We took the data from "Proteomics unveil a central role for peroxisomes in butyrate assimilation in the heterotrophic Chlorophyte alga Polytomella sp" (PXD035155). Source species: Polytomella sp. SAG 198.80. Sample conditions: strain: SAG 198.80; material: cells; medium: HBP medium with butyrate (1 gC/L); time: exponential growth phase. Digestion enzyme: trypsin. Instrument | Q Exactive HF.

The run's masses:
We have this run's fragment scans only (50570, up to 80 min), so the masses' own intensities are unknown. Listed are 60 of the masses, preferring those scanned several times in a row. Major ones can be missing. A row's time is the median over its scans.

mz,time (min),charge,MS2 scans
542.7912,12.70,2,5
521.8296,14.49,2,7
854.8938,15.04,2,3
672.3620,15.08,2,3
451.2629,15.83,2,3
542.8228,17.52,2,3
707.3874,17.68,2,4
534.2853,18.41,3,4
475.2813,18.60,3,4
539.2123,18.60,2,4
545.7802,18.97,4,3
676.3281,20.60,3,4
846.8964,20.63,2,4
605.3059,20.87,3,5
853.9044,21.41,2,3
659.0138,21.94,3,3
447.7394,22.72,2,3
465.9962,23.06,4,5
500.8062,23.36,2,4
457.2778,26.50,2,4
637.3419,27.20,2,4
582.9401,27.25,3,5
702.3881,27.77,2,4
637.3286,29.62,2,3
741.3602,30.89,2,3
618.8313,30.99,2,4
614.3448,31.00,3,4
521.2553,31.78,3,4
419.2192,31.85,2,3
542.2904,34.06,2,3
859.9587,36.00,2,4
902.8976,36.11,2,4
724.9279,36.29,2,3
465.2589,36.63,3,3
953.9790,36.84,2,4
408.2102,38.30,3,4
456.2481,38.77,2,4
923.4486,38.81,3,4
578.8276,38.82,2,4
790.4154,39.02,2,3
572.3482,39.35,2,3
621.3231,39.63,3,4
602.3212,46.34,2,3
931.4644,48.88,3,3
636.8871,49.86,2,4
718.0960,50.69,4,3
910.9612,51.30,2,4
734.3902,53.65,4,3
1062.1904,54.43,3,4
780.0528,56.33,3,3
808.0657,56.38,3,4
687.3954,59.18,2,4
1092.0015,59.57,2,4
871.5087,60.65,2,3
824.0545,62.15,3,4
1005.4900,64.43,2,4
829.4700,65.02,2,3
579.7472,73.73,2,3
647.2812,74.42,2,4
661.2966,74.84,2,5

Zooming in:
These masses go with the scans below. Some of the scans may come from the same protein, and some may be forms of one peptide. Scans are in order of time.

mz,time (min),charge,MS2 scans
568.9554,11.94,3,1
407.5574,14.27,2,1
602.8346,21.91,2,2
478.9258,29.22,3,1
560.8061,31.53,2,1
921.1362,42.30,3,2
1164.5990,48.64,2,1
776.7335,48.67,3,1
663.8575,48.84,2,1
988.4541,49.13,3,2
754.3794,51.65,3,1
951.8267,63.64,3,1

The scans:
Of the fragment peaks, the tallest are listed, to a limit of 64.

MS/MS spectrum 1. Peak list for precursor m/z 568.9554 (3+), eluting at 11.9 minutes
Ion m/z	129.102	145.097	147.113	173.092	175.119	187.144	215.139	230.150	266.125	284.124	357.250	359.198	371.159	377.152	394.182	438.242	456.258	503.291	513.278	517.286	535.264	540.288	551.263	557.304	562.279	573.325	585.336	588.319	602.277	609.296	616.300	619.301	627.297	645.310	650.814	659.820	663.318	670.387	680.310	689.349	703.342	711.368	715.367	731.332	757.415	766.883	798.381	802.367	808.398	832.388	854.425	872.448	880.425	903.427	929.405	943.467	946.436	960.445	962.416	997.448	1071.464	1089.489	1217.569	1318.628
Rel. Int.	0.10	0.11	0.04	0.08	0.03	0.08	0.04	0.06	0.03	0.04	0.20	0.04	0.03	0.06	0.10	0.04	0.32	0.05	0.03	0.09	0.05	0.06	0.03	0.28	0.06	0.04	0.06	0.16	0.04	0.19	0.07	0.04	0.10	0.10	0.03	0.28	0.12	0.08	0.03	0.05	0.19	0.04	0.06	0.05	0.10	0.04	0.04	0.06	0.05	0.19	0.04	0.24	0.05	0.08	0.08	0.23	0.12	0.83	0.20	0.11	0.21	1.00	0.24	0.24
Match: TATITKEGAEDAC[+57.0215]PLK, 99%
Source protein: Elongation factor Tu, chloroplastic (PPAR00522_LOCUS3207, A0A6U0UDS7, Polytomella parva)
Fragment matches:
147.11: y1
357.25: y3
517.29: y4
588.32: y5
703.34: y6
832.39: y7
903.43: y8
960.45: y9
1089.49: y10
609.30: y11^2
1318.63: y12
659.82: y12^2
766.88: y14^2
173.09: b2
129.10: y1-H2O
650.81: y12-H2O^2
145.10: a2
187.14: int(TI-CO)
215.14: int(TI)
230.15: int(TK)

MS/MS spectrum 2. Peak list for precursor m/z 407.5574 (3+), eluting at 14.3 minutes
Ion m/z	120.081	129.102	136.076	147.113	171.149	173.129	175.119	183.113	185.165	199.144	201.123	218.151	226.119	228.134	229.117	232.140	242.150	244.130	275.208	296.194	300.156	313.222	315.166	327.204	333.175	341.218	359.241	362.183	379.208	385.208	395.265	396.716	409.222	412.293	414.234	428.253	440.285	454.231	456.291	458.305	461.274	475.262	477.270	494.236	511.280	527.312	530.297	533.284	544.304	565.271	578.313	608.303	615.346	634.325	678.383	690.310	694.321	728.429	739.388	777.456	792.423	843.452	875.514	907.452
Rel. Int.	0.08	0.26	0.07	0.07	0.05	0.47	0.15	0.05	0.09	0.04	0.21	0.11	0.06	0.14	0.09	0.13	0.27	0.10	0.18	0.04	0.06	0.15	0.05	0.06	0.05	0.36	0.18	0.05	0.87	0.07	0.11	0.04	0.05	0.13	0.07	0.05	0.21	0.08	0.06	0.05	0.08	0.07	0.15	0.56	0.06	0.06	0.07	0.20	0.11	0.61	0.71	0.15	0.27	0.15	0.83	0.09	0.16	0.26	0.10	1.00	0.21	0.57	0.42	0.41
Match: TVIDLAM[+15.9949]KDAK, 99%
Source protein: Elongation factor Tu, chloroplastic (PPAR00522_LOCUS3207, A0A6U0UDS7, Polytomella parva)
Fragment matches:
147.11: y1
218.15: y2
333.18: y3
461.27: y4
608.30: y5
792.42: y7
396.72: y7^2
907.45: y8
454.23: y8^2
201.12: b2
129.10: y1-H2O
315.17: y3-H2O
544.30: y5-CH4SO
615.35: y6-CH4SO
728.43: y7-CH4SO
843.45: y8-CH4SO
183.11: b2-H2O
296.19: b3-H2O
173.13: a2

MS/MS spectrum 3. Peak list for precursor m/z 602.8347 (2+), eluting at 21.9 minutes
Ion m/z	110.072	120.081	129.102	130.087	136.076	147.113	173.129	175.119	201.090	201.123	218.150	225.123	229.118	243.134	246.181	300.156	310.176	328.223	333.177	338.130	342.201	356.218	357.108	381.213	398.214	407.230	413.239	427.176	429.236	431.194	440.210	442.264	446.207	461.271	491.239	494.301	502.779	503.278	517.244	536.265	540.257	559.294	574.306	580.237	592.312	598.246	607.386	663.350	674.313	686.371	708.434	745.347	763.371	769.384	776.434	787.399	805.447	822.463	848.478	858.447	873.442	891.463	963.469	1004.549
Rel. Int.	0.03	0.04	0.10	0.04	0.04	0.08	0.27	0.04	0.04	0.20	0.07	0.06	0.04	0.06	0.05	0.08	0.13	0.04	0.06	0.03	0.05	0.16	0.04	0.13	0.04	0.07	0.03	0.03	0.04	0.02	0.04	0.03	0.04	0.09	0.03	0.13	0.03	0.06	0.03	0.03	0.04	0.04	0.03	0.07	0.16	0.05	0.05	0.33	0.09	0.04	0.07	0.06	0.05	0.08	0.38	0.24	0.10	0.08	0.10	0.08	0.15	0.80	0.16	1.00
Relative to scan 2, this peptide measures about 16.00 Da lighter. Shared peaks include scan 2's b2, y1, y2, y3 and y4. Shifted by that mass: that scan's y5 to 592.31, y7 to 776.43, y8 to 891.46.
Match: TVIDLAMKDAK, 99%
Source protein: Elongation factor Tu, chloroplastic (PPAR00522_LOCUS3207, A0A6U0UDS7, Polytomella parva)
Fragment matches:
147.11: y1
218.15: y2
333.18: y3
461.27: y4
592.31: y5
663.35: y6
776.43: y7
891.46: y8
1004.55: y9
502.78: y9^2
201.12: b2
429.24: b4
129.10: y1-H2O
130.09: y1-NH3
574.31: y5-H2O
173.13: a2
229.12: int(ID)
300.16: int(DLA)
342.20: int(IDL)
413.24: int(IDLA)
431.19: int(DLAM)
446.21: int(AMKD)

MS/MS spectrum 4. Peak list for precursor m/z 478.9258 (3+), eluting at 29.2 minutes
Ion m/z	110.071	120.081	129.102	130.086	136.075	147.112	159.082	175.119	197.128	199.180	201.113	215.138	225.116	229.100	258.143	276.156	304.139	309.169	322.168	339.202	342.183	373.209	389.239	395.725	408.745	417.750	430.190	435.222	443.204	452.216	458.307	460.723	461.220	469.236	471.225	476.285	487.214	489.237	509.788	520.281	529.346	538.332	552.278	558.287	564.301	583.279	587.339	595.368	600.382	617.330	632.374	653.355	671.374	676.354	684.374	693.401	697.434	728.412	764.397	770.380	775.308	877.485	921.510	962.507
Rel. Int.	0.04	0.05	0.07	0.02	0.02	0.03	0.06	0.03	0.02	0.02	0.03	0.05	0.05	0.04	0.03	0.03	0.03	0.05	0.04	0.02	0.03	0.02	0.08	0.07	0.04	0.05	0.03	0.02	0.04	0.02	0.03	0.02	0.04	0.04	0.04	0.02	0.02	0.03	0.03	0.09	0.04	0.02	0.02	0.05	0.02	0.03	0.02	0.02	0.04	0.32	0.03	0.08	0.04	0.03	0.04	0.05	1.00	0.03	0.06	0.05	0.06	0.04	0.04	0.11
Match: DAKDKLFPMLEK, 99%
Source protein: Elongation factor Tu, chloroplastic (PPAR00522_LOCUS3207, A0A6U0UDS7, Polytomella parva)
Fragment matches:
147.11: y1
276.16: y2
389.24: y3
520.28: y4
617.33: y5
309.17: y5^2
764.40: y6
877.49: y7
430.19: b4
558.29: b5
671.37: b6
129.10: y1-H2O
130.09: y1-NH3
258.14: y2-H2O
653.36: b6-H2O
342.18: int(PML)
471.23: int(PMLE)
120.08: imm F

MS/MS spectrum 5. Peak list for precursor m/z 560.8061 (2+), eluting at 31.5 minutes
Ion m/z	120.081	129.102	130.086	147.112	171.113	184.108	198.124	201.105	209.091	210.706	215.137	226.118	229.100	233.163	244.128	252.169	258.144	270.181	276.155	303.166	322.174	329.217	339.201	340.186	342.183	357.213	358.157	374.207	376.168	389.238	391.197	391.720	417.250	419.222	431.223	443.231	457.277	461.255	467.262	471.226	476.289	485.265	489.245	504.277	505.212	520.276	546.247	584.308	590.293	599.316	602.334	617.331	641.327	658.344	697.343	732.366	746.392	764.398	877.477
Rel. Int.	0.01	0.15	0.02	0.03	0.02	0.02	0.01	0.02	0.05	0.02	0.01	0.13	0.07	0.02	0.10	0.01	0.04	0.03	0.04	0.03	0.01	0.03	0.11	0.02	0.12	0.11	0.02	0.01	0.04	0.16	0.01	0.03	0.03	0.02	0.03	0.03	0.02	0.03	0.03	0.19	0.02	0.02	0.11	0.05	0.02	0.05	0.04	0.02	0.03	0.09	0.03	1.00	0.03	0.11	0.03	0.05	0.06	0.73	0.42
Relative to scan 4, this peptide measures about 314.16 Da lighter. The peaks in common include that scan's y1, y2, y3, y4, y5, y6 and y7. Moved by the same mass: scan 4's b5 to 244.13 (b2 here), b6 to 357.21 (b3 here).
Match: DKLFPMLEK, 99%
Source protein: Elongation factor Tu, chloroplastic (PPAR00522_LOCUS3207, A0A6U0UDS7, Polytomella parva)
Fragment matches:
147.11: y1
276.16: y2
389.24: y3
520.28: y4
617.33: y5
764.40: y6
877.48: y7
244.13: b2
357.21: b3
504.28: b4
732.37: b6
129.10: y1-H2O
130.09: y1-NH3
258.14: y2-H2O
599.32: y5-H2O
746.39: y6-H2O
226.12: b2-H2O
339.20: b3-H2O
340.19: b3-NH3
584.31: b5-NH3
329.22: a3
476.29: a4
201.11: int(PM-CO)
229.10: int(PM)
342.18: int(PML)
376.17: int(FPM)
471.23: int(PMLE)
120.08: imm F

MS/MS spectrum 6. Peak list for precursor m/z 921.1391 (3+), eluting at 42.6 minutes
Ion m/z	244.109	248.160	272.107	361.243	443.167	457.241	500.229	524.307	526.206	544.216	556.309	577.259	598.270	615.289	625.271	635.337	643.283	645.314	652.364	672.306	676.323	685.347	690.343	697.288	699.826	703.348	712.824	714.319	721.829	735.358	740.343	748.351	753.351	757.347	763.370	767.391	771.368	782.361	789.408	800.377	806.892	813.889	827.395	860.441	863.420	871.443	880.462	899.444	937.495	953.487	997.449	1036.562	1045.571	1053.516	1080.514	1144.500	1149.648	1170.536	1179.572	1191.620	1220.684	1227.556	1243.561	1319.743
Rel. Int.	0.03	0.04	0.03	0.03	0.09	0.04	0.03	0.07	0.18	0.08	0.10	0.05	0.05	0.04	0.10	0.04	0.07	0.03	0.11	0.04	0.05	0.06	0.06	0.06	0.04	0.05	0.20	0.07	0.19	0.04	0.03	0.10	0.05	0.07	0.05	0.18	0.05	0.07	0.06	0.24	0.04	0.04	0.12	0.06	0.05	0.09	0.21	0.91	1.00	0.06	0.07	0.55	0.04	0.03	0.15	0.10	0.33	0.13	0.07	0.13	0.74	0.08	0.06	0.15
Match: KQEAVEDVPC[+71.0371]GNTVALVGLDQYITK, 75%; other, 25%
Source protein: Elongation factor Tu, chloroplastic (PPAR00522_LOCUS3207, A0A6U0UDS7, Polytomella parva), if the peptide is right
Fragment matches:
248.16: y2
361.24: y3
524.31: y4
652.36: y5
767.39: y6
937.50: y8
1036.56: y9
1149.65: y10
1220.68: y11
1319.74: y12
457.24: b4
556.31: b5
685.35: b6
800.38: b7
899.44: b8
1170.54: b10
1227.56: b11
721.83: b13^2
771.37: b14^2
806.89: b15^2
863.42: b16^2
635.34: y5-NH3
782.36: b7-H2O
577.26: b10-NH3^2
712.82: b13-H2O^2
871.44: a8
244.11: int(PC[+71.0371]-CO)
272.11: int(PC[+71.0371])
443.17: int(PC[+71.0371]GN)
544.22: int(PC[+71.0371]GNT)
643.28: int(PC[+71.0371]GNTV)

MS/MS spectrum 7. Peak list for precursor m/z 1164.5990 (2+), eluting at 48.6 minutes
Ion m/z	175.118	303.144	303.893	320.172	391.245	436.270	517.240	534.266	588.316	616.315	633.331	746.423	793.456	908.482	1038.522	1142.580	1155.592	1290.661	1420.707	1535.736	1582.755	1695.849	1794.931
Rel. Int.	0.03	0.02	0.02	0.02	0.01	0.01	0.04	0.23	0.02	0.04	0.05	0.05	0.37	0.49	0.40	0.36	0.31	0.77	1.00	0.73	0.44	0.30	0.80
Match: YRVDVLYEGPLDDVYATAIR, 90%
Source protein: Elongation factor Tu, chloroplastic (PPAR00522_LOCUS3207, A0A6U0UDS7, Polytomella parva)
Fragment matches:
175.12: y1
793.46: y7
908.48: y8
1290.66: y12
1582.76: y14
1695.85: y15
1794.93: y16
320.17: b2
534.27: b4
633.33: b5
746.42: b6
1038.52: b8
1420.71: b12
1535.74: b13
303.14: b2-NH3
517.24: b4-NH3
616.32: b5-NH3
391.25: a3
1155.59: parent-H2O^2

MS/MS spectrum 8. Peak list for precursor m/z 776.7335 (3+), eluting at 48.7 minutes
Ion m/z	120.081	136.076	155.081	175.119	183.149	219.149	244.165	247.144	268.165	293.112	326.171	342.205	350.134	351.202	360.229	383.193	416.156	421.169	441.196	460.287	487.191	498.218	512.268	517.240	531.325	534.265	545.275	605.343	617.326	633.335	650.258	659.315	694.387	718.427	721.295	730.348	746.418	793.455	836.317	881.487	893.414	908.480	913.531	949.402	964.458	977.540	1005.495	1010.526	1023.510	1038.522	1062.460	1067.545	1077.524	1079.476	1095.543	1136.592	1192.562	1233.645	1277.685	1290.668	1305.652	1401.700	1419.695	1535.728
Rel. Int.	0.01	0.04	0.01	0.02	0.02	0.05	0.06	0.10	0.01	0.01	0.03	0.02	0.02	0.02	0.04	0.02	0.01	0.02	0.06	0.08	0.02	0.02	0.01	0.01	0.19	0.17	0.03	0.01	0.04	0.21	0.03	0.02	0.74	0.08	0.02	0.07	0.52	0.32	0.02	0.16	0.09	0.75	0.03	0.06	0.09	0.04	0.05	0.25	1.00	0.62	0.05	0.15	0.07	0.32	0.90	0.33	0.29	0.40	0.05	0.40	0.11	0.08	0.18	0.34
Same neutral mass as scan 7, in a different charge state and at about the same time. The peaks in common include scan 7's b5, b6, b8, b13, y1, y7, y8 and y12.
Match: YRVDVLYEGPLDDVYATAIR, 99%
Source protein: Elongation factor Tu, chloroplastic (PPAR00522_LOCUS3207, A0A6U0UDS7, Polytomella parva)
Fragment matches:
175.12: y1
460.29: y4
531.33: y5
694.39: y6
793.46: y7
908.48: y8
1023.51: y9
1136.59: y10
1233.65: y11
617.33: y11^2
1290.67: y12
534.27: b4
633.34: b5
746.42: b6
1038.52: b8
1095.54: b9
1535.73: b13
1005.50: y9-H2O
1401.70: y13-H2O
517.24: b4-NH3
605.34: a5
718.43: a6
1010.53: a8
1067.55: a9
155.08: int(GP)
268.17: int(GPL)
293.11: int(YE)
326.17: int(PLD)
350.13: int(YEG)
383.19: int(GPLD)
441.20: int(PLDD)
136.08: imm Y

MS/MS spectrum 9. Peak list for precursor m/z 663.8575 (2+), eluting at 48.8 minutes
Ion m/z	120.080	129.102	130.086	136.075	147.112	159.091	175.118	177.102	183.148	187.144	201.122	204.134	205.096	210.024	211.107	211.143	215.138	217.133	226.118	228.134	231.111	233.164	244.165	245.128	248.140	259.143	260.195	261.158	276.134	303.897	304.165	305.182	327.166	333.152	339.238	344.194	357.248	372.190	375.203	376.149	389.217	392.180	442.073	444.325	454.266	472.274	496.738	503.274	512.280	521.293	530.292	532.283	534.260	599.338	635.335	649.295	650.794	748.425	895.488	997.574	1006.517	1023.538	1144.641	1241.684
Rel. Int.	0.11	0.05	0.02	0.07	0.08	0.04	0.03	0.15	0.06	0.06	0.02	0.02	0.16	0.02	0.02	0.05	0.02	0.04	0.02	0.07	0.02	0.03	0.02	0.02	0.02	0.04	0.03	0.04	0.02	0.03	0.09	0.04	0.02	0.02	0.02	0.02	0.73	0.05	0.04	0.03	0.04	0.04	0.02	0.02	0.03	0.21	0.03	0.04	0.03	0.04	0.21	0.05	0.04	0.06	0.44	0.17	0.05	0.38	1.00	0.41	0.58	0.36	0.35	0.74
Match: GFVQFIYDPIK, 99%
Source protein: Elongation factor Tu, chloroplastic (PPAR00522_LOCUS3207, A0A6U0UDS7, Polytomella parva)
Fragment matches:
147.11: y1
260.20: y2
357.25: y3
472.27: y4
635.34: y5
748.43: y6
895.49: y7
1023.54: y8
512.28: y8^2
205.10: b2
304.17: b3
129.10: y1-H2O
130.09: y1-NH3
339.24: y3-H2O
454.27: y4-H2O
1006.52: y8-NH3
503.27: y8-H2O^2
177.10: a2
183.15: int(PI-CO)
211.14: int(PI)
228.13: int(VQ)
233.16: int(FI-CO)
248.14: int(QF-CO)
261.16: int(FI)
276.13: int(QF)
375.20: int(FVQ)
376.15: int(YDP)
389.22: int(QFI)
392.18: int(IYD)
120.08: imm F
136.08: imm Y

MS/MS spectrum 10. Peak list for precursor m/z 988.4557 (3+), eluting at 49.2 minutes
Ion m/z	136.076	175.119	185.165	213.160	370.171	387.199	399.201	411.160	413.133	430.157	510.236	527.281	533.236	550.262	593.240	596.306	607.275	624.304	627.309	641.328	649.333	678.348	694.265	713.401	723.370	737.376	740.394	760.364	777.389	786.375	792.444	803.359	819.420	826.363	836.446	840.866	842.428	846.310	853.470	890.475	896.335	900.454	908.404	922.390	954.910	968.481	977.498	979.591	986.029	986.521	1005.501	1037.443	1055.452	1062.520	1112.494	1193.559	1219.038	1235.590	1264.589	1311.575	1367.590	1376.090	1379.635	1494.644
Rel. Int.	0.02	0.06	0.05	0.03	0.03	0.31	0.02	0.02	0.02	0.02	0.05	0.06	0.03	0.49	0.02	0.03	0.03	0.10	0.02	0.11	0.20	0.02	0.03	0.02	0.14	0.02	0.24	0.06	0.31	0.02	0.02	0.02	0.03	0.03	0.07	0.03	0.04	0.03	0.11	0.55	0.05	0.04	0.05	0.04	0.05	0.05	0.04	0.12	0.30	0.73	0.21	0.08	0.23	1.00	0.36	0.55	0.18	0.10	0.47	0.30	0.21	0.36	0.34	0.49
Match: VIENANVIMATYQDDAMGDIQVYPDR with a sodium ion in place of a proton (+21.982 Da) (unlocalised), 90%
Source protein: Elongation factor Tu, chloroplastic (PPAR00522_LOCUS3207, A0A6U0UDS7, Polytomella parva)
Fragment matches:
175.12: y1
387.20: y3
550.26: y4
649.33: y5
777.39: y6
890.48: y7
1005.50: y8
1062.52: y9
1193.56: y10
1264.59: y11
1379.64: y12
954.91: y16^2
1112.49: y19^2
1219.04: y21^2
1311.58: y23^2
1376.09: y24^2
213.16: b2
527.28: b5
641.33: b6
740.39: b7
853.47: b8
370.17: y3-NH3
533.24: y4-NH3
760.36: y6-NH3
1367.59: y24-NH3^2
624.30: b6-NH3
723.37: b7-NH3
836.45: b8-NH3
185.17: a2
399.20: int(NANV)
136.08: imm Y

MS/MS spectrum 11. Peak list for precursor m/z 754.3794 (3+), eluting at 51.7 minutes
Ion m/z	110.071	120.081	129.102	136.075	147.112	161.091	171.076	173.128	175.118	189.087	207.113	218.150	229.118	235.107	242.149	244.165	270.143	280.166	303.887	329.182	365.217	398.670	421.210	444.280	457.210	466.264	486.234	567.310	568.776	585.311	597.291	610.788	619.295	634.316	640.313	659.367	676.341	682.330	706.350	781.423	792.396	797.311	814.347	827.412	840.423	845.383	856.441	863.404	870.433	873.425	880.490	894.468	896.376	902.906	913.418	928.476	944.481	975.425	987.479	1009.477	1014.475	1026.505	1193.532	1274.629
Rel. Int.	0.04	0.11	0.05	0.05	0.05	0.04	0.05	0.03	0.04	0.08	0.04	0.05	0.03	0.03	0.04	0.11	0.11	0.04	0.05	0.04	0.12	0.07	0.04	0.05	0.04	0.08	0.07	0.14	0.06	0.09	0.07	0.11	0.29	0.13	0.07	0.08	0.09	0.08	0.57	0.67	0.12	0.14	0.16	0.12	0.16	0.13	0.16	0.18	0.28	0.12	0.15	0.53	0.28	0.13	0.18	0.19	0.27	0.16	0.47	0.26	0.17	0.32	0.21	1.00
Match: STVSFSAGLHGW[+31.9898]AFTLTTFAK, 35%; other, 65%
Source protein: Elongation factor Tu, chloroplastic (PPAR00522_LOCUS3207, A0A6U0UDS7, Polytomella parva), if the peptide is right
Fragment matches:
147.11: y1
218.15: y2
365.22: y3
466.26: y4
567.31: y5
1274.63: y11
706.35: y12^2
870.43: y16^2
189.09: b2
987.48: b10
129.10: y1-H2O
171.08: b2-H2O
270.14: b3-H2O
1026.51: b11-H2O
161.09: a2
242.15: int(AGL)
329.18: int(SAGL)
421.21: int(VSFS)
110.07: imm H
120.08: imm F

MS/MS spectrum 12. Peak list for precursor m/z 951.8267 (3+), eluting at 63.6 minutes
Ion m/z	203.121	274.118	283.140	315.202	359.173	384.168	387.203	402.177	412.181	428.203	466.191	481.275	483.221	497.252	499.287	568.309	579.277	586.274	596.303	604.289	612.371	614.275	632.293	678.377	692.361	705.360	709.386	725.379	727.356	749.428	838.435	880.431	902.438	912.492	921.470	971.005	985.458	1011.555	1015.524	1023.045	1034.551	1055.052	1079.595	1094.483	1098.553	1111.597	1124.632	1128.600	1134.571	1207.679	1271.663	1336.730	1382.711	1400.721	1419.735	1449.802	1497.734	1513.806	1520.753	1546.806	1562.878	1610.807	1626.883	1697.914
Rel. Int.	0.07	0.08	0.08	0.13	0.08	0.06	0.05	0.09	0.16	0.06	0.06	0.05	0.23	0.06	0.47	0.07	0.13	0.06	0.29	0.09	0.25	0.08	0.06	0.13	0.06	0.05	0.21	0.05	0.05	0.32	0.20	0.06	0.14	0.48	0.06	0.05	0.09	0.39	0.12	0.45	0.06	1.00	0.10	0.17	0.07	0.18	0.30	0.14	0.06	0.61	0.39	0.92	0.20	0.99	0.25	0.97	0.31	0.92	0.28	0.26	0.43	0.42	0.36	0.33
Match: VMQSWLPANEALLEM[+15.9949]IVYHLPSPAK, 99%
Source protein: Elongation factor Tu, chloroplastic (PPAR00522_LOCUS3207, A0A6U0UDS7, Polytomella parva)
Fragment matches:
315.20: y3
499.29: y5
612.37: y6
749.43: y7
912.49: y8
1011.56: y9
1124.63: y10
1271.66: y11
1400.72: y12
1513.81: y13
1626.88: y14
1697.91: y15
971.01: y17^2
1055.05: y19^2
1111.60: y20^2
359.17: b3
632.29: b5
481.28: y5-H2O
1207.68: y11-CH4SO
1336.73: y12-CH4SO
1382.71: y12-H2O
692.36: y12-NH3^2
1449.80: y13-CH4SO
1079.60: y20-CH4SO^2
614.28: b5-H2O
727.36: b6-H2O
203.12: a2
604.29: a5
274.12: int(SW)
283.14: int(PAN)
384.17: int(QSW-H2O)
387.20: int(SWL)
402.18: int(QSW)
412.18: int(PANE)
483.22: int(PANEA)
596.30: int(PANEAL)

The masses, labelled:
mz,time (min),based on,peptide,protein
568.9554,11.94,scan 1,TATITKEGAEDAC[+57.0215]PLK,"Elongation factor Tu, chloroplastic (A0A6U0UDS7)"
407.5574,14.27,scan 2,TVIDLAM[+15.9949]KDAK,"Elongation factor Tu, chloroplastic (A0A6U0UDS7)"
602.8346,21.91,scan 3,TVIDLAMKDAK,"Elongation factor Tu, chloroplastic (A0A6U0UDS7)"
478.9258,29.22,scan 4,DAKDKLFPMLEK,"Elongation factor Tu, chloroplastic (A0A6U0UDS7)"
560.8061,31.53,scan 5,DKLFPMLEK,"Elongation factor Tu, chloroplastic (A0A6U0UDS7)"
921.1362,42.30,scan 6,KQEAVEDVPC[+71.0371]GNTVALVGLDQYITK (uncertain),"Elongation factor Tu, chloroplastic (A0A6U0UDS7), if the peptide is right"
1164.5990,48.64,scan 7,YRVDVLYEGPLDDVYATAIR,"Elongation factor Tu, chloroplastic (A0A6U0UDS7)"
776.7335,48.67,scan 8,YRVDVLYEGPLDDVYATAIR,"Elongation factor Tu, chloroplastic (A0A6U0UDS7)"
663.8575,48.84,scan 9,GFVQFIYDPIK,"Elongation factor Tu, chloroplastic (A0A6U0UDS7)"
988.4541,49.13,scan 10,VIENANVIMATYQDDAMGDIQVYPDR with a sodium ion in place of a proton (+21.982 Da); the site is not settled,"Elongation factor Tu, chloroplastic (A0A6U0UDS7)"
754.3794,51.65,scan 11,STVSFSAGLHGW[+31.9898]AFTLTTFAK (only a guess),"Elongation factor Tu, chloroplastic (A0A6U0UDS7), if the peptide is right"
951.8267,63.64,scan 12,VMQSWLPANEALLEM[+15.9949]IVYHLPSPAK,"Elongation factor Tu, chloroplastic (A0A6U0UDS7)"

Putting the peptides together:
- Scans 1, 2, 3, 4, 5, 7, 8, 9, 10 and 12: 8 peptides of Elongation factor Tu, chloroplastic (PPAR00522_LOCUS3207, A0A6U0UDS7, Polytomella parva). These scans cover residues 181-206, 270-300, 323-347, 351-370 and 466-481 of its 845 residues. Scans 6 and 11 may belong here too.